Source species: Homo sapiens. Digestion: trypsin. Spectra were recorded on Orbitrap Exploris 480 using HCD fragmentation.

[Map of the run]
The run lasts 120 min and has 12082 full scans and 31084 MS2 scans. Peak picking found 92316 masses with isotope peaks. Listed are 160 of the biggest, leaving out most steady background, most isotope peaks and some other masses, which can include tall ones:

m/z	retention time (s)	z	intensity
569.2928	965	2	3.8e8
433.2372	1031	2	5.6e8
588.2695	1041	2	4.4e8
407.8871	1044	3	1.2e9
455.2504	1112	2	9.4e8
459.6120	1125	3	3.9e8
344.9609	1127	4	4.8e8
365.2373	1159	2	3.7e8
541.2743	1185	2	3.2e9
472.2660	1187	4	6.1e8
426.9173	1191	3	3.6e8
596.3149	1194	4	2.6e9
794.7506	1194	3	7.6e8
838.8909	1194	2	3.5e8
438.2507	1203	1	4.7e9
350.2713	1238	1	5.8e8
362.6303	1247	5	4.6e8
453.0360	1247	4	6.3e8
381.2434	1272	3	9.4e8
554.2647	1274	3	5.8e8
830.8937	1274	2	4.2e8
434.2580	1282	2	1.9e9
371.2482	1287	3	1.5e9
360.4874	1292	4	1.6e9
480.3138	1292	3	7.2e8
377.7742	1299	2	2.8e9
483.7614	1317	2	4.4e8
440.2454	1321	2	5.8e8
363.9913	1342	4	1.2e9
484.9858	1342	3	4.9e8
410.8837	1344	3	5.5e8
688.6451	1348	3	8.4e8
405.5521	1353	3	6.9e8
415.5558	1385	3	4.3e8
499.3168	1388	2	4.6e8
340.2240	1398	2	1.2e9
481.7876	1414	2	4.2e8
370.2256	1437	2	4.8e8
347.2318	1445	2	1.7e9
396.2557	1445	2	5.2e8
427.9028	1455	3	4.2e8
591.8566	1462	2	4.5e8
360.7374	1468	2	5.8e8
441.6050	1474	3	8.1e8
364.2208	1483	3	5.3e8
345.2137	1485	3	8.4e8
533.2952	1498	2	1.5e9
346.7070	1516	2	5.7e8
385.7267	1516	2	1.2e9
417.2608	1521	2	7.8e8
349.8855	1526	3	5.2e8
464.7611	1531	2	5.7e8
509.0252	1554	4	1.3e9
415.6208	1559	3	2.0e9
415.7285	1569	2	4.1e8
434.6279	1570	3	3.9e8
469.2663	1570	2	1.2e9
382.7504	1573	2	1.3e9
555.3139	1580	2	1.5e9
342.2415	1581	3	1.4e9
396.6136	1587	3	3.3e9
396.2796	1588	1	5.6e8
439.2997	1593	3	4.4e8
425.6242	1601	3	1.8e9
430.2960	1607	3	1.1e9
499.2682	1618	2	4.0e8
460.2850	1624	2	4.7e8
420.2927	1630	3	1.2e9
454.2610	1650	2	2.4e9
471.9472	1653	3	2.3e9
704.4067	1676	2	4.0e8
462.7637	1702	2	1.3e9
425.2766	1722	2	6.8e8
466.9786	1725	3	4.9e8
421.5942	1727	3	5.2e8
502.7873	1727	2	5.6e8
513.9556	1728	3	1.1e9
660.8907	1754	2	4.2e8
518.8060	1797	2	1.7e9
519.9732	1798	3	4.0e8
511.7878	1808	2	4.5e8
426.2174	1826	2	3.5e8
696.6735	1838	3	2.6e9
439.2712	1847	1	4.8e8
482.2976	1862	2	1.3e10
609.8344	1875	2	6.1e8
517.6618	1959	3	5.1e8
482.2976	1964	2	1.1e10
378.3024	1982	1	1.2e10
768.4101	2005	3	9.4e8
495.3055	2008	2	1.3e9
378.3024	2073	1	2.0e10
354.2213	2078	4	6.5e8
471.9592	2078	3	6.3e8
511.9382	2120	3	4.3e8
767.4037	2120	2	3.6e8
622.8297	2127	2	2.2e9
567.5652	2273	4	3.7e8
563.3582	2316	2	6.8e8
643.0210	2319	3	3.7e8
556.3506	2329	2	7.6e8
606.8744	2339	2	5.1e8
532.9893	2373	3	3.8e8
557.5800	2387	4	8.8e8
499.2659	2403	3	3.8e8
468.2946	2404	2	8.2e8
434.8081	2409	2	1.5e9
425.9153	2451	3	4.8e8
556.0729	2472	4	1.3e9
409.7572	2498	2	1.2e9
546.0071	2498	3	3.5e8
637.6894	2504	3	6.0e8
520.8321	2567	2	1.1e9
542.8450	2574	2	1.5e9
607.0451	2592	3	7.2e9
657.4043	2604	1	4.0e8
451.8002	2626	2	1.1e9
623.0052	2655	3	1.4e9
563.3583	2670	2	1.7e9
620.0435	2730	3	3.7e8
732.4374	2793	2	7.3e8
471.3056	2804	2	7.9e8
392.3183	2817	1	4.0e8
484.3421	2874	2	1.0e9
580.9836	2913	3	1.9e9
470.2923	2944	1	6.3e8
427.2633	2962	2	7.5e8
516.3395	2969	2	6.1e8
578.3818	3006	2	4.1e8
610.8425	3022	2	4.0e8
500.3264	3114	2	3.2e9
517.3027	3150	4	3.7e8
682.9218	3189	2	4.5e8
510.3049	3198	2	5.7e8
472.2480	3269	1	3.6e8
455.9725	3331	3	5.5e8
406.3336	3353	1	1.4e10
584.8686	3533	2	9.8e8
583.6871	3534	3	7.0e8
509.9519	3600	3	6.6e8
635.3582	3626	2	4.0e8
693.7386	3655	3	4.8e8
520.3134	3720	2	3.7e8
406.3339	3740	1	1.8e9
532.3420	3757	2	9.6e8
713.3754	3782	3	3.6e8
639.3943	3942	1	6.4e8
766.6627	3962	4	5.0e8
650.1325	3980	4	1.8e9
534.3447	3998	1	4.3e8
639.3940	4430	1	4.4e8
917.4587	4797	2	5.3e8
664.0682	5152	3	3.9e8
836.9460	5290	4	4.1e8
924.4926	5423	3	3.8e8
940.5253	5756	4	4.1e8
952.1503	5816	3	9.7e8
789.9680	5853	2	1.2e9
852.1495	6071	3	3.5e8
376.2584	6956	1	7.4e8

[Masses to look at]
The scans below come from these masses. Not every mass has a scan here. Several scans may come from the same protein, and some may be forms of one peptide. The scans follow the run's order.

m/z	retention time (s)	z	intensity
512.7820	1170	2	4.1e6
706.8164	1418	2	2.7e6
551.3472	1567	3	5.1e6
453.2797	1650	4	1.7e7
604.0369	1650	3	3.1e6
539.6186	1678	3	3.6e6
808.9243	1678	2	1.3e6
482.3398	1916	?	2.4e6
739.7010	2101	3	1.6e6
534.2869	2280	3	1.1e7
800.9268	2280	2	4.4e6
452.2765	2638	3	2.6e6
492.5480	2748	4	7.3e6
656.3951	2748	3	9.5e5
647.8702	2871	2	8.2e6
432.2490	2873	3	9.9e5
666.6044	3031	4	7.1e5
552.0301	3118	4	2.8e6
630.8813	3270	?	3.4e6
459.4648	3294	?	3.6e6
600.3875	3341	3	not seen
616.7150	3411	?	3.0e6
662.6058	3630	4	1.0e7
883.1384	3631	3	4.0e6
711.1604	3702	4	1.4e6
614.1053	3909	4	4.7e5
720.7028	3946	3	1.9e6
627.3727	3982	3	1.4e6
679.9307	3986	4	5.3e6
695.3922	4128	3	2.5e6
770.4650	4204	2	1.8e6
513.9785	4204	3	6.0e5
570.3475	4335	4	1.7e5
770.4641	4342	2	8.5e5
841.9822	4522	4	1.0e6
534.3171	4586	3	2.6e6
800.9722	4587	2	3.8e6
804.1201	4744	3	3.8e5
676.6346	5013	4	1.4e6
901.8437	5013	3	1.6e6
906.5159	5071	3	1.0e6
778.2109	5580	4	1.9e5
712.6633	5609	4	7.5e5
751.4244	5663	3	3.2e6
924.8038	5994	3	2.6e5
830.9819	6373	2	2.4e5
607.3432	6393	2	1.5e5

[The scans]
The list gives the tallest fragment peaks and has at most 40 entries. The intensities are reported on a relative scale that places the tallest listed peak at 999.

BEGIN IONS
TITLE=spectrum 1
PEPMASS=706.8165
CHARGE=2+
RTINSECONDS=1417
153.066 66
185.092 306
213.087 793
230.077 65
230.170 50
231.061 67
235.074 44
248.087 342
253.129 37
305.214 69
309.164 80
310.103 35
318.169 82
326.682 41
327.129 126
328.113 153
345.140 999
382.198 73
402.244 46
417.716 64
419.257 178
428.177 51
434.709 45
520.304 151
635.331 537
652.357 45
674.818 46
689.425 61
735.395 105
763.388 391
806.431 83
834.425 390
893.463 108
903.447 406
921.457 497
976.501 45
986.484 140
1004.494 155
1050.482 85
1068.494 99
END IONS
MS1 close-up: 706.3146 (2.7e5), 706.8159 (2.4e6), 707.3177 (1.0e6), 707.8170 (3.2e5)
Peptide call: (+304.21)-NTDQASM(+15.99)PDN
Assignment confidence: high, 99%
Not ruled out: n/a
Peak annotations: y_2 (248.087); y_3 (345.140); b_1 (419.257); b_2 (520.304); b_3 (635.331); b_4 (763.388); b_5 (834.425); b_6 (921.457); b_7 (1068.494); y_2-H2O (230.077); y_2-NH3 (231.061); y_3-H2O (327.129); y_3-NH3 (328.113); y_4-CH4SO (428.177); b_6-H2O (903.447); b_7-CH4SO (1004.494); b_7-H2O (1050.482); a_4 (735.395); a_5 (806.431); a_6 (893.463); precursor-CH4SO^2+ (674.818); int PD-CO (185.092); int PD (213.087); int SM(+15.99) (235.074); tag ion (305.214)

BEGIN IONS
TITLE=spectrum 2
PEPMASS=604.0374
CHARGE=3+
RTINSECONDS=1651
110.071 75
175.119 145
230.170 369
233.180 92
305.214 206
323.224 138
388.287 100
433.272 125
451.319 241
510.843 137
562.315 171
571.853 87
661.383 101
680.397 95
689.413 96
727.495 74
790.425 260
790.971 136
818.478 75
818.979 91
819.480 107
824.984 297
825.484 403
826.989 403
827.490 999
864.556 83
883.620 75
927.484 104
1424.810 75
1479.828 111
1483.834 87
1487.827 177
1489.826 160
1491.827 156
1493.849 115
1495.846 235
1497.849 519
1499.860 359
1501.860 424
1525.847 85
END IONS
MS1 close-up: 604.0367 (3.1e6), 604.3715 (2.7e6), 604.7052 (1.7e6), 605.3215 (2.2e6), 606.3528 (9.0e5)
Peptide call: (+304.21)-QEVEHK(+304.21)K(+304.21)
Assignment confidence: high, 99%
Not ruled out: n/a
Peak annotations: y_1 (451.319); y_2 (883.620); y_3^2+ (510.843); y_6^2+ (689.413); b_1 (433.272); b_2 (562.315); b_3 (661.383); b_4 (790.425); b_5 (927.484); b_6^2+ (680.397); imm. H (110.071); tag ion (305.214)

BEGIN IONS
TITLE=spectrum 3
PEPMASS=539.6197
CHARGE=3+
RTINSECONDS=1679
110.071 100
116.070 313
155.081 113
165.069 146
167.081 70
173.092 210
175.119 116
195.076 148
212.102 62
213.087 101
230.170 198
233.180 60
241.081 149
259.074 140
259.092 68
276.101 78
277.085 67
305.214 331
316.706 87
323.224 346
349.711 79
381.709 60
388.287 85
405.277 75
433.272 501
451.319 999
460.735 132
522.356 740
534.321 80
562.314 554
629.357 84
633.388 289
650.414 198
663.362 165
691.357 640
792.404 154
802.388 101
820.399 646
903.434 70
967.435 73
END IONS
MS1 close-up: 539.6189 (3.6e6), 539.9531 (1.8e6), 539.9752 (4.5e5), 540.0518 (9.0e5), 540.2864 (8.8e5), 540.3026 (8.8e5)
Peptide call: (+304.21)-QEEEM(+15.99)QAK(+304.21)
Assignment confidence: high, 99%
Not ruled out: n/a
Peak annotations: y_1 (451.319); y_2 (522.356); y_3 (650.414); b_1 (433.272); b_2 (562.314); b_3 (691.357); b_4 (820.399); b_5 (967.435); y_3-NH3 (633.388); b_4-H2O (802.388); b_5-CH4SO (903.434); a_1 (405.277); a_2 (534.321); a_3 (663.362); a_4 (792.404); int EE-H2O (241.081); int EM(+15.99)-H2O (259.074); int EE (259.092); int M(+15.99)Q (276.101); int EM(+15.99) (277.085); tag ion (305.214)

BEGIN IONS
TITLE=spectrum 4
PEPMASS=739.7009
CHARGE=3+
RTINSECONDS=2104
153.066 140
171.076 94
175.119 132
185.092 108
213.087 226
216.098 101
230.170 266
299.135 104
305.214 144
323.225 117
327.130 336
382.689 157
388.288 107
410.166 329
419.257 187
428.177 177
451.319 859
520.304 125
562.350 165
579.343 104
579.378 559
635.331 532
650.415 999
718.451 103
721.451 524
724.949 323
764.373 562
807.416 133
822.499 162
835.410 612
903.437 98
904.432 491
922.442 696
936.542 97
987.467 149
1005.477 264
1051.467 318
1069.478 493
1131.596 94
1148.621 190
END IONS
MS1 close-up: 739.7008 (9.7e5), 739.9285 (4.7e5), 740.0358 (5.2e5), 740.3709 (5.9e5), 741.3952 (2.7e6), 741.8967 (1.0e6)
Compared with scan 1, the neutral mass is about 804.46 Da heavier. Recurring here: scan 1's b_1, b_2 and b_3.
Peptide call: (+304.21)-NTDQ(+0.98)ASM(+15.99)PDNTAAQK(+304.21)
Assignment confidence: high, 99%
Not ruled out: n/a
Peak annotations: y_1 (451.319); y_2 (579.378); y_3 (650.415); y_4 (721.451); y_5 (822.499); y_6 (936.542); y_8 (1148.621); b_1 (419.257); b_2 (520.304); b_3 (635.331); b_4 (764.373); b_5 (835.410); b_6 (922.442); b_7 (1069.478); y_2-NH3 (562.350); y_8-NH3 (1131.596); b_6-H2O (904.432); b_7-CH4SO (1005.477); b_7-H2O (1051.467); a_5 (807.416); int PD-CO (185.092); int PD (213.087); int NT (216.098); int PDN (327.130); int PDNT (428.177); tag ion (305.214)

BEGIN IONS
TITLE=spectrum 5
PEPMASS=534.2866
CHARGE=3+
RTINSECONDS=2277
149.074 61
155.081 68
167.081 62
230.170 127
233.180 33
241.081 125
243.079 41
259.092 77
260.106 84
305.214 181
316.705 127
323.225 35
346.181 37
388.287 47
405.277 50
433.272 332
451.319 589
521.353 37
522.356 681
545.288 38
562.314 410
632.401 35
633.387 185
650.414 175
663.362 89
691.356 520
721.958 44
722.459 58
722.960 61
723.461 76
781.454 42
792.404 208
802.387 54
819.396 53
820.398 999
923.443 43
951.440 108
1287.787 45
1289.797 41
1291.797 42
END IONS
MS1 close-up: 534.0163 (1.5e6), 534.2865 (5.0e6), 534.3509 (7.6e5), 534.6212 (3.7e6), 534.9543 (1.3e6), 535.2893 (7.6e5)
Against scan 3, this peptide measures about 16.00 Da lighter. The peaks in common include that scan's b_1, b_2, b_3, b_4, y_1, y_2 and y_3. Shifted by that mass: that scan's b_5 to 951.440.
Peptide call: (+304.21)-QEEEMQAK(+304.21)
Assignment confidence: high, 99%
Not ruled out: n/a
Peak annotations: y_1 (451.319); y_2 (522.356); y_3 (650.414); y_4 (781.454); b_1 (433.272); b_2 (562.314); b_3 (691.356); b_4 (820.398); b_5 (951.440); y_3-H2O (632.401); y_3-NH3 (633.387); b_2-NH3 (545.288); b_4-H2O (802.387); a_1 (405.277); a_3 (663.362); a_4 (792.404); a_5 (923.443); int EE-H2O (241.081); int EE (259.092); int MQ (260.106); tag ion (305.214)

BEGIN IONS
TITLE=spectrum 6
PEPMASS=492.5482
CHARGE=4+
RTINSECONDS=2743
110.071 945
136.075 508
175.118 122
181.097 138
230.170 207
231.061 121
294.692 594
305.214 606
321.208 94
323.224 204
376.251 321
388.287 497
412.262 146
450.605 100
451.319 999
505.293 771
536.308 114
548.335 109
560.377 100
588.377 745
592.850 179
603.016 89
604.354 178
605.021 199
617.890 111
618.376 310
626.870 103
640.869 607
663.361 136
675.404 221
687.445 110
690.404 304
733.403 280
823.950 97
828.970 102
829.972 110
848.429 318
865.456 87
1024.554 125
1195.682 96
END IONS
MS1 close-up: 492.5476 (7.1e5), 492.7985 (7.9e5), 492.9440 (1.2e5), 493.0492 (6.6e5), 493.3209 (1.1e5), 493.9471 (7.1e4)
Peptide call: (+304.21)-AELN(+0.98)DK(+304.21)VHK(+304.21)
Assignment confidence: high, 99%
Not ruled out: n/a
Peak annotations: y_1 (451.319); y_2 (588.377); y_2^2+ (294.692); y_3 (687.445); y_4^2+ (560.377); y_5^2+ (617.890); y_5^3+ (412.262); y_6^2+ (675.404); y_6^3+ (450.605); b_1 (376.251); b_2 (505.293); b_3 (618.376); b_4 (733.403); b_5 (848.429); b_6^2+ (640.869); b_7^2+ (690.404); int N(+0.98)D (231.061); int DK(+304.21) (548.335); int N(+0.98)DK(+304.21) (663.361); imm. H (110.071); tag ion (305.214)

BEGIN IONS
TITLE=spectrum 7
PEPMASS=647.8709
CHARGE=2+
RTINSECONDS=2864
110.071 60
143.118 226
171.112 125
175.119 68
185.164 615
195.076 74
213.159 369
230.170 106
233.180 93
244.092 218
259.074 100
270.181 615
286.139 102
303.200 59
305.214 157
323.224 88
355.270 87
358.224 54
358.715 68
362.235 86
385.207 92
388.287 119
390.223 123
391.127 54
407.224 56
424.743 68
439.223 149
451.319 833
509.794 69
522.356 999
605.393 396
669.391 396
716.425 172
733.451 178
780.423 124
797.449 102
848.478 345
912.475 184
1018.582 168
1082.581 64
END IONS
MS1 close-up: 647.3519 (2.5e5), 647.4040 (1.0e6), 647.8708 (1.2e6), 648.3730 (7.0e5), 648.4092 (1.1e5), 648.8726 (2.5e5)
Peptide call: IVGLDQM(+15.99)AK(+304.21)
Assignment confidence: high, 99%
Not ruled out: n/a
Peak annotations: y_1 (451.319); y_2 (522.356); y_3 (669.391); y_4 (797.449); y_5 (912.475); y_7 (1082.581); b_2 (213.159); b_3 (270.181); y_3-CH4SO (605.393); y_4-CH4SO (733.451); y_4-NH3 (780.423); y_5-CH4SO (848.478); y_7-CH4SO (1018.582); a_2 (185.164); int GL-CO (143.118); int GL (171.112); int DQ (244.092); int GLD (286.139); int VGLD (385.207); int DQM(+15.99) (391.127); tag ion (305.214)

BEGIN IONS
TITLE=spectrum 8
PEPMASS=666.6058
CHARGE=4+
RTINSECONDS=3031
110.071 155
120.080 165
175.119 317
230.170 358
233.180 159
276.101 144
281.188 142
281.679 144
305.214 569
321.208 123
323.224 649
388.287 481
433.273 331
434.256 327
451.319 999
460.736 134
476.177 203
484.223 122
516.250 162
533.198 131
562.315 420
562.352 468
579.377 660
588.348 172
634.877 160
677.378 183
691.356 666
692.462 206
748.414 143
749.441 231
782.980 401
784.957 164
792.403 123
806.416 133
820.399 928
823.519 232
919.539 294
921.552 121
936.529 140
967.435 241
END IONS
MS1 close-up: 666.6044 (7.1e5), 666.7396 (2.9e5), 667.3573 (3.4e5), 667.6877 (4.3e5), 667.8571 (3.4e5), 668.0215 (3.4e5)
Relative to scan 3, the neutral mass is about 1046.56 Da heavier. Recurring here: scan 3's b_1, b_2, b_3, b_4, b_5 and y_1.
Peptide call: (+304.21)-QEEEM(+15.99)QAK(+304.21)EDELQK(+304.21)
Assignment confidence: high, 99%
Not ruled out: n/a
Peak annotations: y_1 (451.319); y_2 (579.377); y_3 (692.462); y_5 (936.529); y_7^2+ (749.441); y_8^2+ (784.957); b_1 (433.273); b_2 (562.315); b_3 (691.356); b_4 (820.399); b_5 (967.435); y_2-NH3 (562.352); y_2-NH3^2+ (281.679); a_4 (792.403); int M(+15.99)Q (276.101); int EM(+15.99)QA (476.177); int K(+304.21)ED (677.378); int AK(+304.21)ED (748.414); int K(+304.21)EDE (806.416); tag ion (305.214)

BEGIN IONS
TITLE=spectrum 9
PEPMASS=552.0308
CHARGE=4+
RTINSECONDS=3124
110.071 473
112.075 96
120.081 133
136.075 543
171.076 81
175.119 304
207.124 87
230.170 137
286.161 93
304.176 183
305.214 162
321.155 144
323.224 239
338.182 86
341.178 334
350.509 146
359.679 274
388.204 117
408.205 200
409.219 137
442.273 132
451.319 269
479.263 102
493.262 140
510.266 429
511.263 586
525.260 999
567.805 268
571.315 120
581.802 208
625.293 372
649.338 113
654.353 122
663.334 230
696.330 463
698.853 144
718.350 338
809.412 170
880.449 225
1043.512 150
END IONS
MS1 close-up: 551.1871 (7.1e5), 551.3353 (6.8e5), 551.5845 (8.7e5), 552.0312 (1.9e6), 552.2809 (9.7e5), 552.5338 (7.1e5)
Peptide call: (+304.21)-HEM(+15.99)PPHIYAIADTAYR
Assignment confidence: high, 99%
Not ruled out: n/a
Peak annotations: y_1 (175.119); y_2 (338.182); y_3 (409.219); y_4 (510.266); y_5 (625.293); y_6 (696.330); y_7 (809.412); y_8 (880.449); y_9 (1043.512); b_1 (442.273); b_2 (571.315); b_2^2+ (286.161); b_3 (718.350); b_3^2+ (359.679); b_4^2+ (408.205); b_6^2+ (525.260); b_6^3+ (350.509); b_7^2+ (581.802); b_7^3+ (388.204); b_8^2+ (663.334); b_9^2+ (698.853); y_2-NH3 (321.155); b_3-CH4SO (654.353); int PHIY (511.263); imm. H (110.071); imm. Y (136.075); tag ion (305.214)

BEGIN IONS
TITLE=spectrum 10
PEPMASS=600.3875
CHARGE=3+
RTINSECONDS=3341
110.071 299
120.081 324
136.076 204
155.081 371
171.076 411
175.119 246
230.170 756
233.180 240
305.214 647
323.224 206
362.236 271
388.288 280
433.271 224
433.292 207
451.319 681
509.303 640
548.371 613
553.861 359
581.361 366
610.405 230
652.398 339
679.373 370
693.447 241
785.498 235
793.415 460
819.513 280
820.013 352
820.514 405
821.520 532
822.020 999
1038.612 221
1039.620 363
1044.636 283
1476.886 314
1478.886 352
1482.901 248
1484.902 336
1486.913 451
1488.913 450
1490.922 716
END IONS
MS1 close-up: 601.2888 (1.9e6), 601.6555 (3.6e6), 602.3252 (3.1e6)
Peptide call: (+304.21)-QK(+304.21)LQLEK(+304.21)
Assignment confidence: high, 99%
Not ruled out: n/a
Peak annotations: y_1 (451.319); y_3 (693.447); b_1 (433.271); b_2^2+ (433.292); b_4^2+ (553.861); b_5^2+ (610.405); tag ion (305.214)

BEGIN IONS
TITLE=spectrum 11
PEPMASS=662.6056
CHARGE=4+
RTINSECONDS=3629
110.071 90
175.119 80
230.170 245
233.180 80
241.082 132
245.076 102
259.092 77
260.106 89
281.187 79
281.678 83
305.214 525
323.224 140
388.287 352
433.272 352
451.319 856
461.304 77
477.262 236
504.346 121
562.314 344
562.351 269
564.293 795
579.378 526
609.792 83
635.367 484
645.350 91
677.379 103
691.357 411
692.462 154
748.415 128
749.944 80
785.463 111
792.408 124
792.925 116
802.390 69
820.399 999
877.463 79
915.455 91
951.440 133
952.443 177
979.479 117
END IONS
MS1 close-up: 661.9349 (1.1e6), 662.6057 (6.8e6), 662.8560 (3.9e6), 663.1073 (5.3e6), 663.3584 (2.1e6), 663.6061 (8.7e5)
Compared with scan 8, this peptide measures about 16.00 Da lighter. Shared peaks include that scan's b_1, b_2, b_3, b_4, y_1, y_2 and y_3. Moved by the same mass: that scan's b_5 to 951.440.
Peptide call: (+304.21)-QEEEMQAK(+304.21)EDELQK(+304.21)
Assignment confidence: high, 99%
Not ruled out: n/a
Peak annotations: y_1 (451.319); y_2 (579.378); y_3 (692.462); b_1 (433.272); b_2 (562.314); b_3 (691.357); b_4 (820.399); b_5 (951.440); y_2-NH3 (562.351); y_2-NH3^2+ (281.678); b_4-H2O (802.390); a_4 (792.408); int EE-H2O (241.082); int ED (245.076); int EE (259.092); int MQ (260.106); int AK(+304.21) (504.346); int K(+304.21)ED (677.379); int AK(+304.21)ED (748.415); tag ion (305.214)

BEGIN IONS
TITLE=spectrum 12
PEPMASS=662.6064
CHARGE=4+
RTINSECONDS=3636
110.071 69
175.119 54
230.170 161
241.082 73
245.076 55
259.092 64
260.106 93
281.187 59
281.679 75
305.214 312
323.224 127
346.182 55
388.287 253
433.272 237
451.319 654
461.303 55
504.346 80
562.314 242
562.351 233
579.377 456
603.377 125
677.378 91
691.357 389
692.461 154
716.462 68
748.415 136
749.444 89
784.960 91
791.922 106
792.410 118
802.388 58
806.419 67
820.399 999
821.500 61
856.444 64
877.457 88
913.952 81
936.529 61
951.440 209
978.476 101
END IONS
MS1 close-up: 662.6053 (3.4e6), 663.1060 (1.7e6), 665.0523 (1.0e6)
Same precursor as scan 11 and at about the same time. Shared peaks include that scan's b_1, b_2, b_3, b_4, b_5, y_1, y_2 and y_3.
Peptide call: (+304.21)-QEEEMQAK(+304.21)EDELQK(+304.21)
Assignment confidence: high, 99%
Not ruled out: n/a
Peak annotations: y_1 (451.319); y_2 (579.377); y_3 (692.461); y_4 (821.500); y_5 (936.529); y_7^2+ (749.444); y_8^2+ (784.960); b_1 (433.272); b_2 (562.314); b_3 (691.357); b_4 (820.399); b_5 (951.440); b_8^2+ (791.922); b_9^2+ (856.444); b_10^2+ (913.952); b_11^2+ (978.476); y_2-NH3 (562.351); y_2-NH3^2+ (281.679); b_4-H2O (802.388); a_4 (792.410); int EE-H2O (241.082); int ED (245.076); int EE (259.092); int MQ (260.106); int AK(+304.21) (504.346); int K(+304.21)ED (677.378); int AK(+304.21)ED (748.415); int K(+304.21)EDE (806.419); tag ion (305.214)

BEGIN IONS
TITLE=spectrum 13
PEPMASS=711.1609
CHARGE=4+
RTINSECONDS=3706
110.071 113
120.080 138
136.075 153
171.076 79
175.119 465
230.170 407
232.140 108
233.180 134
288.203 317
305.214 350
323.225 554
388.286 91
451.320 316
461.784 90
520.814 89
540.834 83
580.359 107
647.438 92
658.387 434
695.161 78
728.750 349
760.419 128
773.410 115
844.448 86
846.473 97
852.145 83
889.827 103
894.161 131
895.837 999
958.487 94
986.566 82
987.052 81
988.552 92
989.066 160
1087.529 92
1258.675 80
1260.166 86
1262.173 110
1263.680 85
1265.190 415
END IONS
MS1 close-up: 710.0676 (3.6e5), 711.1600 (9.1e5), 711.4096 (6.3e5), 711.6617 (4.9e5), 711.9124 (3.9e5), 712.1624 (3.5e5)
Peptide call: (+304.21)-NK(+304.21)QTLEK(+304.21)ENADLAGELR
Assignment confidence: high, 99%
Not ruled out: n/a
Peak annotations: y_1 (175.119); y_2 (288.203); y_6 (658.387); y_7 (773.410); y_8 (844.448); y_9 (958.487); y_10 (1087.529); y_11^2+ (760.419); b_4^2+ (540.834); b_11^3+ (728.750); b_15^3+ (852.145); b_16^3+ (889.827); tag ion (305.214)

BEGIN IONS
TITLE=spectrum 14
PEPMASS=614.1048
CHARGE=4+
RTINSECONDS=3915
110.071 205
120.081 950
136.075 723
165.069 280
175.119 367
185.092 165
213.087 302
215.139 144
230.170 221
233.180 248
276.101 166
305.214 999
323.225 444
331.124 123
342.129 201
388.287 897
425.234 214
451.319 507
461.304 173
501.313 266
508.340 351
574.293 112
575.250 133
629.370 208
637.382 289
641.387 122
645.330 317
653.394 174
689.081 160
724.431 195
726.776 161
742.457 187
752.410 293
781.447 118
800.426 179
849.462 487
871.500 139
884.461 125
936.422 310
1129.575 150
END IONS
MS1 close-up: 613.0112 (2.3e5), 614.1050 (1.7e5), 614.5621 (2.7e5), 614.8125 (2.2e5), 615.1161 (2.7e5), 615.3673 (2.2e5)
Peptide call: M(+15.99)QLAK(+304.21)K(+304.21)EEELQAALAR
Assignment confidence: high, 99%
Not ruled out: n/a
Peak annotations: y_1 (175.119); y_5 (501.313); y_6 (629.370); y_7 (742.457); y_8 (871.500); y_10 (1129.575); y_11^2+ (781.447); y_13^3+ (689.081); y_14^3+ (726.776); b_2 (276.101); tag ion (305.214)

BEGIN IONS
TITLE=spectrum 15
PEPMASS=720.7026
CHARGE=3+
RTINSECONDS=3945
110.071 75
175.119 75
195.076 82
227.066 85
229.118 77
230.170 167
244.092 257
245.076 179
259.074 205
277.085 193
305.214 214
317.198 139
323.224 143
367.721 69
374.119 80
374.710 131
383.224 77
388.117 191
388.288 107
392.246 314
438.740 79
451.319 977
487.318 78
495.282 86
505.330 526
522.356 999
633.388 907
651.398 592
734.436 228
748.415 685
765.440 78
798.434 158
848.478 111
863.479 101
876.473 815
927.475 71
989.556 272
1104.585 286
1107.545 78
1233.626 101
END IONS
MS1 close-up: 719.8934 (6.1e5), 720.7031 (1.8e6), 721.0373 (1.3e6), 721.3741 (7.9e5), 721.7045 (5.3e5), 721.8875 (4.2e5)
Peptide call: (+304.21)-SLQDQLDEEM(+15.99)EAK(+304.21)
Assignment confidence: high, 99%
Not ruled out: n/a
Peak annotations: y_1 (451.319); y_2 (522.356); y_3 (651.398); y_4 (798.434); y_5 (927.475); b_1 (392.246); b_2 (505.330); b_3 (633.388); b_4 (748.415); b_5 (876.473); b_6 (989.556); b_7 (1104.585); b_8 (1233.626); y_3-H2O^2+ (317.198); y_4-CH4SO (734.436); y_5-CH4SO (863.479); y_7-CH4SO (1107.545); b_2-H2O (487.318); a_5 (848.478); int DE-H2O (227.066); int LD (229.118); int QD (244.092); int DE (245.076); int EM(+15.99)-H2O (259.074); int EM(+15.99) (277.085); int DEE (374.119); tag ion (305.214)

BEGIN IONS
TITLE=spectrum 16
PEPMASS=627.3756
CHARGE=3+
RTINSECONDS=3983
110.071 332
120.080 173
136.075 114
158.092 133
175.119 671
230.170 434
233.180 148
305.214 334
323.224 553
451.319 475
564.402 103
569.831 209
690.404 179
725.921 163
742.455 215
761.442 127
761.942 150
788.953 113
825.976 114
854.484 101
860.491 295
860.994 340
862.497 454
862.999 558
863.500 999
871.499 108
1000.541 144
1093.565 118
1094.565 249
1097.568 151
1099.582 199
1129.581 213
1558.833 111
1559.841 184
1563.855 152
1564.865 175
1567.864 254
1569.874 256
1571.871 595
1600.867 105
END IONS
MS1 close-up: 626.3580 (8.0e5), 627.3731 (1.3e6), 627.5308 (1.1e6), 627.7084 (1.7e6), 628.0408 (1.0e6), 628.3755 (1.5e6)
Compared with scan 14, the neutral mass is about 573.29 Da lighter. Shared peaks include scan 14's y_1, y_7 and y_8.
Peptide call: (+304.21)-K(+304.21)E(+14.02)EELQAALAR
Assignment confidence: fairly high, 85%
Not ruled out: n/a
Peak annotations: y_1 (175.119); y_7 (742.455); y_8 (871.499); y_9 (1000.541); b_4^2+ (569.831); b_6^2+ (690.404); b_7^2+ (725.921); b_8^2+ (761.442); y_1-NH3 (158.092); tag ion (305.214); b_8^2+ isotope (761.942)

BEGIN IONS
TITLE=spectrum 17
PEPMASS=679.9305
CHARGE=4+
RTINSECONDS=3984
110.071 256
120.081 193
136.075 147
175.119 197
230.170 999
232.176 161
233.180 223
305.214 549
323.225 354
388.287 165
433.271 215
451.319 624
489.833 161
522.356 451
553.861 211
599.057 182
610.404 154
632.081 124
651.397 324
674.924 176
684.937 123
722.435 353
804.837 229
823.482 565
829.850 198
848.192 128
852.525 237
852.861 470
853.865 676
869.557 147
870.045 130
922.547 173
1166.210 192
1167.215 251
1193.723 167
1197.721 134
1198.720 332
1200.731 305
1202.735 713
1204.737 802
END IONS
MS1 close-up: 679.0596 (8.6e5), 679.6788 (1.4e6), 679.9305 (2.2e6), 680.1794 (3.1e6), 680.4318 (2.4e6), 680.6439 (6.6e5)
Relative to scan 10, the neutral mass is about 917.55 Da heavier. Recurring here: that scan's b_1, b_4^2+, b_5^2+ and y_1.
Peptide call: (+304.21)-QK(+304.21)LQLE(+14.02)K(+304.21)VTAEAK(+304.21)
Assignment confidence: medium, 70%
Not ruled out: n/a
Peak annotations: y_1 (451.319); y_2 (522.356); y_3 (651.397); y_4 (722.435); y_5 (823.482); y_6 (922.547); b_1 (433.271); b_3^2+ (489.833); b_4^2+ (553.861); b_5^2+ (610.404); b_7^3+ (599.057); b_8^3+ (632.081); tag ion (305.214)

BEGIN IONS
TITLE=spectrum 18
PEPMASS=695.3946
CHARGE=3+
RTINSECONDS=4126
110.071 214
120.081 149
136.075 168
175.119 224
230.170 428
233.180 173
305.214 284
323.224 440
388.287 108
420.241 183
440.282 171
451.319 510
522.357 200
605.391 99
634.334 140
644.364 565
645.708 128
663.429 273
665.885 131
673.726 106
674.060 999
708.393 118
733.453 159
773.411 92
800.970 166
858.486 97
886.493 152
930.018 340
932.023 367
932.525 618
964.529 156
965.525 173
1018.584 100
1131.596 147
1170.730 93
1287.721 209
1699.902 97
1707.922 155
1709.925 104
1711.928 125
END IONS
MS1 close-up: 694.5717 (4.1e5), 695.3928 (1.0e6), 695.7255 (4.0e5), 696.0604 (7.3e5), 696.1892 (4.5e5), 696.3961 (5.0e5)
Peptide call: (+304.21)-DVDRIVGLDQM(+15.99)AK(+304.21)
Assignment confidence: high, 99%
Not ruled out: n/a
Peak annotations: y_1 (451.319); y_2 (522.357); b_1 (420.241); b_3 (634.334); b_9 (1287.721); b_9^2+ (644.364); b_10^2+ (708.393); y_3-CH4SO (605.391); y_4-CH4SO (733.453); y_7-CH4SO (1018.584); b_4-NH3 (773.411); b_5-NH3 (886.493); precursor-CH4SO^3+ (674.060); tag ion (305.214)

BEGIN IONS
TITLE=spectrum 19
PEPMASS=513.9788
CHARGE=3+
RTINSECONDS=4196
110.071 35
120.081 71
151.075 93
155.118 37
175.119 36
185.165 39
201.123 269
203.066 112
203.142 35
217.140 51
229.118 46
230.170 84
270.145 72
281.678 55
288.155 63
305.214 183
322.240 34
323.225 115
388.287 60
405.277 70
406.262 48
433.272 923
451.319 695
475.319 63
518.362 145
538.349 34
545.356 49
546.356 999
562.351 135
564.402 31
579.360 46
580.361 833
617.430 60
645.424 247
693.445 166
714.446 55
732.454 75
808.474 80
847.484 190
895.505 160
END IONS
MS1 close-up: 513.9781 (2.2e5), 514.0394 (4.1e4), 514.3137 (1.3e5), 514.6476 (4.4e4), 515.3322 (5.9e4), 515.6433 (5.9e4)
Peptide call: (+304.21)-QLVSN(+0.98)LEK(+304.21)
Assignment confidence: high, 99%
Not ruled out: n/a
Peak annotations: y_1 (451.319); y_2 (580.361); y_3 (693.445); y_4 (808.474); y_5 (895.505); b_1 (433.272); b_2 (546.356); b_3 (645.424); b_4 (732.454); b_5 (847.484); y_2-H2O (562.351); y_2-H2O^2+ (281.678); b_4-H2O (714.446); a_1 (405.277); a_2 (518.362); a_3 (617.430); int N(+0.98)L-CO (201.123); int SN(+0.98) (203.066); int N(+0.98)L (229.118); tag ion (305.214)

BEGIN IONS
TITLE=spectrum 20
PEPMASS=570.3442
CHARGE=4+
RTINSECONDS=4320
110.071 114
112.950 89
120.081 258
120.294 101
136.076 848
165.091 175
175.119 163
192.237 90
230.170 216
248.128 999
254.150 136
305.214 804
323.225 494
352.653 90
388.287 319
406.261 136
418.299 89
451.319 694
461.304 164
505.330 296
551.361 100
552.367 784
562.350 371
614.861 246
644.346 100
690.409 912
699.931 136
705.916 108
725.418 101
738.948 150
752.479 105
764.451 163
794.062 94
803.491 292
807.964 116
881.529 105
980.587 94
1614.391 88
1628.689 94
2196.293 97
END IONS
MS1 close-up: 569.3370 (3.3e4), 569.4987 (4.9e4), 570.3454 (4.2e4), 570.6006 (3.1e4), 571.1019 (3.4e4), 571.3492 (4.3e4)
Peptide call: (+304.21)-TVGQLYK(+304.21)EQ(+0.98)LGK(+304.21) at M+1
Assignment confidence: medium, 80%
Not ruled out: (+304.21)-TVGQLYK(+304.21)EQLGK(+304.21) at M+2, very low, 10%
Peak annotations, assuming the first: y_1 (451.319); b_1 (406.261); b_2 (505.330); b_3 (562.350); b_4 (690.409); b_5 (803.491); b_7^2+ (699.931); b_8^2+ (764.451); int YK(+304.21)E (725.418); imm. Y (136.076); tag ion (305.214)

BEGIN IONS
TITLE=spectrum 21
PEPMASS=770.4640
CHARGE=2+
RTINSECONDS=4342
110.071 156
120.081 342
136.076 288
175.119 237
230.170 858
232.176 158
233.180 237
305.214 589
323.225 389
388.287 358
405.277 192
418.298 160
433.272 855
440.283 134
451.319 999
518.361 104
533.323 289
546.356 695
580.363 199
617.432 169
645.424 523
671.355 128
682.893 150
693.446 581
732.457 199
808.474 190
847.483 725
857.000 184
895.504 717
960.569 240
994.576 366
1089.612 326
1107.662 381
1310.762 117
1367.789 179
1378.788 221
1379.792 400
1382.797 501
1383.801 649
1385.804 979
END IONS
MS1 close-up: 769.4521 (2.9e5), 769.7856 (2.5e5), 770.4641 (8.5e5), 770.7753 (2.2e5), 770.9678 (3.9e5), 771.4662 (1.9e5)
The same neutral mass as scan 19, in a different charge state, but 2 min later. Shared peaks include that scan's b_3, b_4, b_5, y_1, y_2, y_3, y_4 and y_5.
Peptide call: (+304.21)-QLVSN(+0.98)LEK(+304.21)
Assignment confidence: high, 99%
Not ruled out: n/a
Peak annotations: y_1 (451.319); y_2 (580.363); y_3 (693.446); y_4 (808.474); y_5 (895.504); y_6 (994.576); y_7 (1107.662); b_1 (433.272); b_2 (546.356); b_3 (645.424); b_4 (732.457); b_5 (847.483); b_6 (960.569); b_7 (1089.612); a_1 (405.277); a_2 (518.361); a_3 (617.432); tag ion (305.214)

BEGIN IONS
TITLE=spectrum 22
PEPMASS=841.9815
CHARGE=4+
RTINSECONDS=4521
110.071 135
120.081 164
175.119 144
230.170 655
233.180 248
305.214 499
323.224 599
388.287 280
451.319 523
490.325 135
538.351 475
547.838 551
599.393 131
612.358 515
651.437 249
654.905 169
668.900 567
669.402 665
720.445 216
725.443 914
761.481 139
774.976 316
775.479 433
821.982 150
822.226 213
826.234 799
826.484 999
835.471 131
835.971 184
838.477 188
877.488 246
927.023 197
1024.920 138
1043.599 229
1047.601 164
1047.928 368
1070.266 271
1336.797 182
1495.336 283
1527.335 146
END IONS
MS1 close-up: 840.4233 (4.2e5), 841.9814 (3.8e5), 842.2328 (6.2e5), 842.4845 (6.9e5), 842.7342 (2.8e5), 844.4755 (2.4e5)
Peptide call: (+304.21)-K(+304.21)LEDEILVM(+15.99)DDQNNK(+304.21)LSK(+304.21)
Assignment confidence: high, 99%
Not ruled out: n/a
Peak annotations: y_1 (451.319); y_2 (538.351); y_3 (651.437); y_5^2+ (599.393); y_7^2+ (720.445); y_9^2+ (835.471); b_3^2+ (490.325); b_4^2+ (547.838); b_5^2+ (612.358); b_6 (1336.797); b_6^2+ (668.900); b_7^2+ (725.443); b_8^2+ (774.976); tag ion (305.214); b_6^2+ isotope (669.402); b_8^2+ isotope (775.479); y_9^2+ isotope (835.971)

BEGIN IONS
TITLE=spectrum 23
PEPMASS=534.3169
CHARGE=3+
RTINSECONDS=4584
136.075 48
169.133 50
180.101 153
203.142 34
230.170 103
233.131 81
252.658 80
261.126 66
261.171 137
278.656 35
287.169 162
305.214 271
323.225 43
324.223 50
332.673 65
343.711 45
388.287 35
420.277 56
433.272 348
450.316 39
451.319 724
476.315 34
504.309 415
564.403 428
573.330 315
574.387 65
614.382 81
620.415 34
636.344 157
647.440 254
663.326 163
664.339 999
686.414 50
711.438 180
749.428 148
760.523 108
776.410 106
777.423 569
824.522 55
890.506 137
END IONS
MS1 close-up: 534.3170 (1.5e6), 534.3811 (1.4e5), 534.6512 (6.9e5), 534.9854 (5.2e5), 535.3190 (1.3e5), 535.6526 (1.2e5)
Peptide call: (+304.21)-QAC(+57.02)ILM(+15.99)IK(+304.21)
Assignment confidence: high, 99%
Not ruled out: n/a
Peak annotations: y_1 (451.319); y_2 (564.403); y_3 (711.438); y_4 (824.522); b_1 (433.272); b_2 (504.309); b_3 (664.339); b_4 (777.423); b_5 (890.506); y_3-CH4SO (647.440); y_4-CH4SO (760.523); a_2 (476.315); a_3 (636.344); a_4 (749.428); int LM(+15.99)-CO (233.131); int LM(+15.99) (261.126); tag ion (305.214)

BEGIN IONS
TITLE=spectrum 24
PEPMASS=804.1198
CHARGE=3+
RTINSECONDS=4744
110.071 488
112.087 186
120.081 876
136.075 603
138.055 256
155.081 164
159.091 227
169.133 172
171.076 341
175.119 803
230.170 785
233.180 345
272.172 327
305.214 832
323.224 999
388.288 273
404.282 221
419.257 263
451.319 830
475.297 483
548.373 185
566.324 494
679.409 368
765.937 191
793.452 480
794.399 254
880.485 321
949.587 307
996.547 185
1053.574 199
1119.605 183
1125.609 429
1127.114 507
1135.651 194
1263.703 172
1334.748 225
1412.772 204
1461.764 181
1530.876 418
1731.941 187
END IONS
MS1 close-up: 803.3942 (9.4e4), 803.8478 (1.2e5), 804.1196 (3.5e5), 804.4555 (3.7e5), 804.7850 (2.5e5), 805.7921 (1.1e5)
Peptide call: (+304.21)-NFINSPVAQADWAAK(+304.21)R(+14.02)
Assignment confidence: very low, 20%
Not ruled out: (+304.21)-NFINSPVAQAD(+14.02)WAAK(+304.21)R, very low, 10%
Peak annotations, assuming the first: y_5 (949.587); y_5^2+ (475.297); y_7 (1135.651); y_8 (1263.703); y_9 (1334.748); y_11 (1530.876); y_11^2+ (765.937); y_13 (1731.941); y_15^2+ (996.547); b_1 (419.257); b_2 (566.324); b_3 (679.409); b_4 (793.452); b_5 (880.485); b_11 (1461.764); imm. F (120.081); imm. W (159.091); tag ion (305.214)

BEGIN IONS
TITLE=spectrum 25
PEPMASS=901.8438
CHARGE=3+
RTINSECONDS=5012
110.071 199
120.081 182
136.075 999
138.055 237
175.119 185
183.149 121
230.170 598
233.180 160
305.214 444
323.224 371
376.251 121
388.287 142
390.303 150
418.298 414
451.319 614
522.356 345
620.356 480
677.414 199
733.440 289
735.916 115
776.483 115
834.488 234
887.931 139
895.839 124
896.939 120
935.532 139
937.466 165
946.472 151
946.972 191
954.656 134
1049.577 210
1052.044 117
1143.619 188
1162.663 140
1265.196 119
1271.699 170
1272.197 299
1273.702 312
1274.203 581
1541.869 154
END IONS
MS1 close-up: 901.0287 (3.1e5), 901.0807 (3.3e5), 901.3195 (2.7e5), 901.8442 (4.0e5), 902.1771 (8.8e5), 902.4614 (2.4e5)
Peptide call: (+304.21)-ISDLTTNLAEEEEK(+304.21)AK(+304.21)
Assignment confidence: high, 99%
Not ruled out: n/a
Peak annotations: y_1 (451.319); y_2 (522.356); y_3 (954.656); y_7^2+ (735.916); y_8 (1541.869); y_15^2+ (1143.619); b_1 (418.298); b_3 (620.356); b_4 (733.440); b_5 (834.488); b_6 (935.532); b_7 (1049.577); b_8 (1162.663); a_1 (390.303); precursor-H2O^3+ (895.839); tag ion (305.214)

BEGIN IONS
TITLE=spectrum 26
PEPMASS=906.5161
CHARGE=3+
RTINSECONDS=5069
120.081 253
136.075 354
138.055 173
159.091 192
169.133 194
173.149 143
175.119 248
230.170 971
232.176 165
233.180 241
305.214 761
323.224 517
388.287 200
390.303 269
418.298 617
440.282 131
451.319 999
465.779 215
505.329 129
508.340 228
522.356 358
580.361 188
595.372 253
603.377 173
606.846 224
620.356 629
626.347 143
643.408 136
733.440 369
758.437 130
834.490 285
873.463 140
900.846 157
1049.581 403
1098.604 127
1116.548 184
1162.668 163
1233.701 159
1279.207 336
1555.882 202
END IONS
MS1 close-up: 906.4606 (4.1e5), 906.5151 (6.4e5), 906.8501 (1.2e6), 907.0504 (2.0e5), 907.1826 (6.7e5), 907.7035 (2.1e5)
Peptide call: (+304.21)-ISDLTTNLAEEEE(+14.02)K(+304.21)AK(+304.21)
Assignment confidence: very low, 25%
Not ruled out: (+304.21)-ISDLTTNLAEEE(+14.02)EK(+304.21)AK(+304.21), very low, 25%; (+304.21)-ISDLTTNLAE(+14.02)EEEK(+304.21)AK(+304.21), very low, 20%; (+304.21)-ISDLTTNLAEE(+14.02)EEK(+304.21)AK(+304.21), very low, 20%
Peak annotations, assuming the first: y_1 (451.319); y_2 (522.356); y_8 (1555.882); b_1 (418.298); b_2 (505.329); b_3 (620.356); b_4 (733.440); b_5 (834.490); b_7 (1049.581); b_8 (1162.668); b_9 (1233.701); b_14^2+ (1098.604); a_1 (390.303); precursor-NH3^3+ (900.846); tag ion (305.214)

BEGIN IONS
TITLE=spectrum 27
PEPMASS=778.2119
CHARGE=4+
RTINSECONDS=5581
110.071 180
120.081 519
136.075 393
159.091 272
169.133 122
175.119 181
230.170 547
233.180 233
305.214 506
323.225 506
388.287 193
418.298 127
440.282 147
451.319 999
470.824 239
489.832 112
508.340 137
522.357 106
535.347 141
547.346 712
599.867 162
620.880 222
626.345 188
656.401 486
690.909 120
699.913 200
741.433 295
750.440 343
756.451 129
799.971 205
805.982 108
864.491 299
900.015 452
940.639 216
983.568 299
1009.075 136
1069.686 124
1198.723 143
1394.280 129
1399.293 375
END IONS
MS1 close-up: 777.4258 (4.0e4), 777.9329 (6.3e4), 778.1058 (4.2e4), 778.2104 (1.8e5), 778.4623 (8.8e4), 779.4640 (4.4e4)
Peptide call: (+304.21)-K(+304.21)LQDFASTVEALEEGK(+304.21)K(+304.21)
Assignment confidence: high, 98%
Not ruled out: n/a
Peak annotations: y_1 (451.319); y_3 (940.639); y_3^2+ (470.824); y_4 (1069.686); y_4^2+ (535.347); y_5 (1198.723); y_5^2+ (599.867); y_8^2+ (756.451); y_9^2+ (805.982); y_13^2+ (1009.075); b_3^2+ (489.832); b_4^2+ (547.346); b_5^2+ (620.880); b_6^2+ (656.401); b_7^2+ (699.913); b_8^2+ (750.440); b_9^2+ (799.971); b_10^2+ (864.491); b_11^2+ (900.015); b_7-H2O^2+ (690.909); b_8-H2O^2+ (741.433); imm. F (120.081); tag ion (305.214)

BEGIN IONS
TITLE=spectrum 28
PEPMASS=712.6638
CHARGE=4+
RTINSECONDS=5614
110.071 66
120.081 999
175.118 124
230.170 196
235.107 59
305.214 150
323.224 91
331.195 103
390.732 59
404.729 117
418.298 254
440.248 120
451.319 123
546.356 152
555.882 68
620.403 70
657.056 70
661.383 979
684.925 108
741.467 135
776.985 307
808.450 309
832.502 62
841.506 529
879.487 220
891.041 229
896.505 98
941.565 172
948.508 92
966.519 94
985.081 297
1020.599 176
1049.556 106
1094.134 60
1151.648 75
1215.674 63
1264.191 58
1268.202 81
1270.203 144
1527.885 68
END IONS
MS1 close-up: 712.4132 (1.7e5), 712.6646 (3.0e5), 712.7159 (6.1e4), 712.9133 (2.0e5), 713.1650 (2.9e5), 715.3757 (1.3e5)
Peptide call: (+304.21)-LQDFASTVEALEE(+14.02)GK(+304.21)K(+304.21)R
Assignment confidence: medium, 70%
Not ruled out: (+304.21)-LQDFASTVEALEEGK(+304.21)K(+304.21)R(+14.02), very low, 10%; (+304.21)-LQDFASTVEALE(+14.02)EGK(+304.21)K(+304.21)R, very low, 5%
Peak annotations, assuming the first: y_1 (175.118); y_5^2+ (620.403); y_6^2+ (684.925); y_7^2+ (741.467); y_8^2+ (776.985); y_9^2+ (841.506); y_10^2+ (891.041); y_11^2+ (941.565); y_12^2+ (985.081); y_12^3+ (657.056); y_13^2+ (1020.599); y_14^2+ (1094.134); y_15^2+ (1151.648); y_16^2+ (1215.674); b_1 (418.298); b_2 (546.356); b_3 (661.383); b_4 (808.450); b_5 (879.487); b_6 (966.519); y_9-H2O^2+ (832.502); b_6-H2O (948.508); b_7-H2O (1049.556); imm. F (120.081); tag ion (305.214)

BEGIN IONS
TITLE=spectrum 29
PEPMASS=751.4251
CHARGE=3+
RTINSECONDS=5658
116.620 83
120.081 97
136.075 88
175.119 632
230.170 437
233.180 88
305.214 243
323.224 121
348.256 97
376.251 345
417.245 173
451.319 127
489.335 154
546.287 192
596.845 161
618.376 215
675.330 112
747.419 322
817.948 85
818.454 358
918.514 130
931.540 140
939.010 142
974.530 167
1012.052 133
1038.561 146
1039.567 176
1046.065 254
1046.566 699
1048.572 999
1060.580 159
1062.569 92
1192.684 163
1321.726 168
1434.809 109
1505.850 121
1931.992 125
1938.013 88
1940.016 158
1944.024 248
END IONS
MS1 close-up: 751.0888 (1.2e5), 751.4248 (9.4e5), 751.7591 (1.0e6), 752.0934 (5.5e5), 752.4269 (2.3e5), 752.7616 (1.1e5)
Peptide call: (+304.21)-ALEEALEAK(+304.21)E(+14.02)ELER
Assignment confidence: low, 55%
Not ruled out: n/a
Peak annotations: y_1 (175.119); y_3 (417.245); y_4 (546.287); y_7 (1192.684); y_7^2+ (596.845); y_8 (1321.726); y_9 (1434.809); y_10 (1505.850); y_11^2+ (817.948); y_13^2+ (939.010); b_1 (376.251); b_2 (489.335); b_3 (618.376); b_4 (747.419); b_5 (818.454); b_6 (931.540); b_7 (1060.580); b_11^2+ (918.514); a_1 (348.256); tag ion (305.214)

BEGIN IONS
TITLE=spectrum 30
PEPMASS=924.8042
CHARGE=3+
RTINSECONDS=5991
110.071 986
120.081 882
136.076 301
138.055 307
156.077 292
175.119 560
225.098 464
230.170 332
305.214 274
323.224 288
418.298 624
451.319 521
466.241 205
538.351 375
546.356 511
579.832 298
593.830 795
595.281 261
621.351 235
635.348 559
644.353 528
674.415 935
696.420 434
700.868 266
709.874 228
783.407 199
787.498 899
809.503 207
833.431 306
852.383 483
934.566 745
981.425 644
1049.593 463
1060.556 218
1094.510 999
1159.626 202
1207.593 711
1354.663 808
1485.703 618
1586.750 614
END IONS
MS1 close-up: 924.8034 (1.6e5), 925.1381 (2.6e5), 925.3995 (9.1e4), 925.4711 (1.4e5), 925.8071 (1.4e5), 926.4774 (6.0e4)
Peptide call: (+304.21)-LQQLFN(+0.98)HTMFILEQEEYQR
Assignment confidence: high, 99%
Not ruled out: n/a
Peak annotations: y_1 (175.119); y_3 (466.241); y_4 (595.281); y_6 (852.383); y_7 (981.425); y_8 (1094.510); y_9 (1207.593); y_10 (1354.663); y_11 (1485.703); y_12 (1586.750); b_1 (418.298); b_2 (546.356); b_3 (674.415); b_4 (787.498); b_5 (934.566); b_6 (1049.593); b_7^2+ (593.830); b_8^2+ (644.353); b_9^2+ (709.874); b_10^2+ (783.407); b_8-H2O^2+ (635.348); b_9-H2O^2+ (700.868); imm. H (110.071); imm. F (120.081); imm. Y (136.076); tag ion (305.214)

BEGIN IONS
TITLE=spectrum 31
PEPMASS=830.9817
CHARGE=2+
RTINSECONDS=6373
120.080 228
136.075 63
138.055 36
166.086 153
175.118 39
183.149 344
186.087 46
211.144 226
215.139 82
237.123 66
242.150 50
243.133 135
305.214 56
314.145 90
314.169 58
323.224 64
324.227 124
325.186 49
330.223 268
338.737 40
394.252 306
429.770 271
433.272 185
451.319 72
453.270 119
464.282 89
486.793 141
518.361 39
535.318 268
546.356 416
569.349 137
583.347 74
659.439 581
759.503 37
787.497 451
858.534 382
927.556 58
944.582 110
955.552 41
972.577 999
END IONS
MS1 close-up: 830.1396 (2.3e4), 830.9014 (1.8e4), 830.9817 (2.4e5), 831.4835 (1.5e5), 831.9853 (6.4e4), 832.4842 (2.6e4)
Peptide call: (+304.21)-QLLQANPILEAF
Assignment confidence: high, 99%
Not ruled out: n/a
Peak annotations: y_1 (166.086); y_2 (237.123); b_1 (433.272); b_2 (546.356); b_3 (659.439); b_4 (787.497); b_5 (858.534); b_6 (972.577); b_6-NH3 (955.552); a_2 (518.361); a_4 (759.503); a_6 (944.582); int PI-CO (183.149); int AN (186.087); int PI (211.144); int LE-CO (215.139); int LQ (242.150); int LE (243.133); int QAN (314.145); int LEA (314.169); int PIL (324.227); int NPI (325.186); int PILE (453.270); imm. F (120.080); tag ion (305.214)

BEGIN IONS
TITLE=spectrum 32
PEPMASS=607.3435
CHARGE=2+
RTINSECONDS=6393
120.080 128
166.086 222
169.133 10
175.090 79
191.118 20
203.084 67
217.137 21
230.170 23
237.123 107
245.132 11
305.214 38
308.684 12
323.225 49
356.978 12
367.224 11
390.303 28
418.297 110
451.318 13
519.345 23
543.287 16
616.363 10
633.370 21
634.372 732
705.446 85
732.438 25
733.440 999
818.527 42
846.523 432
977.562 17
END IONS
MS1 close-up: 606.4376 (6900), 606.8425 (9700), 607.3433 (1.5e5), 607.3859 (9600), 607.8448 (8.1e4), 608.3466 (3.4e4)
Peptide call: (+304.21)-ITDVIMAF
Assignment confidence: high, 99%
Not ruled out: n/a
Peak annotations: y_1 (166.086); y_2 (237.123); b_1 (418.297); b_2 (519.345); b_3 (634.372); b_4 (733.440); b_5 (846.523); b_6 (977.562); b_3-H2O (616.363); a_1 (390.303); a_4 (705.446); a_5 (818.527); int MA-CO (175.090); int MA (203.084); int IM-CO (217.137); int IM (245.132); imm. F (120.080); tag ion (305.214)

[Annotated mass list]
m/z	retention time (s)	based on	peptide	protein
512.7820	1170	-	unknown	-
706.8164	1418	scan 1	(+304.21)-NTDQASM(+15.99)PDN	MYH11 (or a close relative)
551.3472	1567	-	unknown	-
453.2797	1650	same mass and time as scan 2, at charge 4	(+304.21)-QEVEHK(+304.21)K(+304.21)	MYH11
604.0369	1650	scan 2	(+304.21)-QEVEHK(+304.21)K(+304.21)	MYH11
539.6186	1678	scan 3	(+304.21)-QEEEM(+15.99)QAK(+304.21)	MYH11
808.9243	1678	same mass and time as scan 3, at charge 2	(+304.21)-QEEEM(+15.99)QAK(+304.21)	MYH11
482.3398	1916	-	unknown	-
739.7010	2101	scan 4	(+304.21)-NTDQ(+0.98)ASM(+15.99)PDNTAAQK(+304.21)	MYH11 (or a close relative)
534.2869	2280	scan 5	(+304.21)-QEEEMQAK(+304.21)	MYH11
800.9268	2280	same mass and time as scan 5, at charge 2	(+304.21)-QEEEMQAK(+304.21)	MYH11
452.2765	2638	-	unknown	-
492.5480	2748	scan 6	(+304.21)-AELN(+0.98)DK(+304.21)VHK(+304.21)	MYH11
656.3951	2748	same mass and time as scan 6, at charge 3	(+304.21)-AELN(+0.98)DK(+304.21)VHK(+304.21)	MYH11
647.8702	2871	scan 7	IVGLDQM(+15.99)AK(+304.21)	MYH11
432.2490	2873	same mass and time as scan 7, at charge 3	IVGLDQM(+15.99)AK(+304.21)	MYH11
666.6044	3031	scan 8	(+304.21)-QEEEM(+15.99)QAK(+304.21)EDELQK(+304.21)	MYH11
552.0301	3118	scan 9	(+304.21)-HEM(+15.99)PPHIYAIADTAYR	MYH11
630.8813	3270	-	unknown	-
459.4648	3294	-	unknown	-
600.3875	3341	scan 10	(+304.21)-QK(+304.21)LQLEK(+304.21)	MYH11 (or a close relative)
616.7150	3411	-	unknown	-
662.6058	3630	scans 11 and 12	(+304.21)-QEEEMQAK(+304.21)EDELQK(+304.21)	MYH11
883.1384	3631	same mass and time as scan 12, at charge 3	(+304.21)-QEEEMQAK(+304.21)EDELQK(+304.21)	MYH11
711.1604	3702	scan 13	(+304.21)-NK(+304.21)QTLEK(+304.21)ENADLAGELR	MYH11
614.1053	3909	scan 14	M(+15.99)QLAK(+304.21)K(+304.21)EEELQAALAR	MYH11 (or a close relative)
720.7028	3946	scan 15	(+304.21)-SLQDQLDEEM(+15.99)EAK(+304.21)	MYH11
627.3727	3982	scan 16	(+304.21)-K(+304.21)E(+14.02)EELQAALAR	MYH11 (or a close relative)
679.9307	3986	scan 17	(+304.21)-QK(+304.21)LQLE(+14.02)K(+304.21)VTAEAK(+304.21) (uncertain)	MYH11 (or a close relative), if the peptide is right
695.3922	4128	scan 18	(+304.21)-DVDRIVGLDQM(+15.99)AK(+304.21)	MYH11
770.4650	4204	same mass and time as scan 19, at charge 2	(+304.21)-QLVSN(+0.98)LEK(+304.21)	MYH11
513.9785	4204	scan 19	(+304.21)-QLVSN(+0.98)LEK(+304.21)	MYH11
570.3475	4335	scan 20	(+304.21)-TVGQLYK(+304.21)EQ(+0.98)LGK(+304.21) at M+1 (uncertain)	MYH11
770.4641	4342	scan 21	(+304.21)-QLVSN(+0.98)LEK(+304.21)	MYH11
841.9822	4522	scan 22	(+304.21)-K(+304.21)LEDEILVM(+15.99)DDQNNK(+304.21)LSK(+304.21)	MYH11
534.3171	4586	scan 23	(+304.21)-QAC(+57.02)ILM(+15.99)IK(+304.21)	MYH11
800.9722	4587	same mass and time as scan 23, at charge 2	(+304.21)-QAC(+57.02)ILM(+15.99)IK(+304.21)	MYH11
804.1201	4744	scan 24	(+304.21)-NFINSPVAQADWAAK(+304.21)R(+14.02) (only a guess)	MYH11, if the peptide is right
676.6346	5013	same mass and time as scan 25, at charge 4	(+304.21)-ISDLTTNLAEEEEK(+304.21)AK(+304.21)	MYH11
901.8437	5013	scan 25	(+304.21)-ISDLTTNLAEEEEK(+304.21)AK(+304.21)	MYH11
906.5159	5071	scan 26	(+304.21)-ISDLTTNLAEEEE(+14.02)K(+304.21)AK(+304.21) (site uncertain)	MYH11
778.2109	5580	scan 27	(+304.21)-K(+304.21)LQDFASTVEALEEGK(+304.21)K(+304.21)	MYH11
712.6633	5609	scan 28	(+304.21)-LQDFASTVEALEE(+14.02)GK(+304.21)K(+304.21)R (site uncertain)	MYH11
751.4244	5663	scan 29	(+304.21)-ALEEALEAK(+304.21)E(+14.02)ELER (uncertain)	MYH11, if the peptide is right
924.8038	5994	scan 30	(+304.21)-LQQLFN(+0.98)HTMFILEQEEYQR	MYH11 (or a close relative)
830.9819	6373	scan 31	(+304.21)-QLLQANPILEAF	MYH11 (or a close relative)
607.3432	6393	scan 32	(+304.21)-ITDVIMAF	MYH11

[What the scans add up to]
- Scans 1, 2, 3, 4, 5, 6, 7, 8, 9, 10, 11, 12, 13, 14, 15, 16, 18, 19, 20, 21, 22, 23, 25, 26, 27, 28, 30, 31 and 32: 24 peptides of Myosin-11 (MYH11, P35749). These scans cover residues 148-163, 217-228, 366-380, 483-501, 621-633, 652-663, 745-752, 786-793, 850-863, 967-973, 982-999, 1008-1023, 1083-1098, 1225-1241, 1248-1254, 1276-1284, 1347-1359, 1379-1396 and 1441-1448 of its 1972 residues. 7 of the peptides could also come from a close relative. Scans 17, 24 and 29 may belong here too.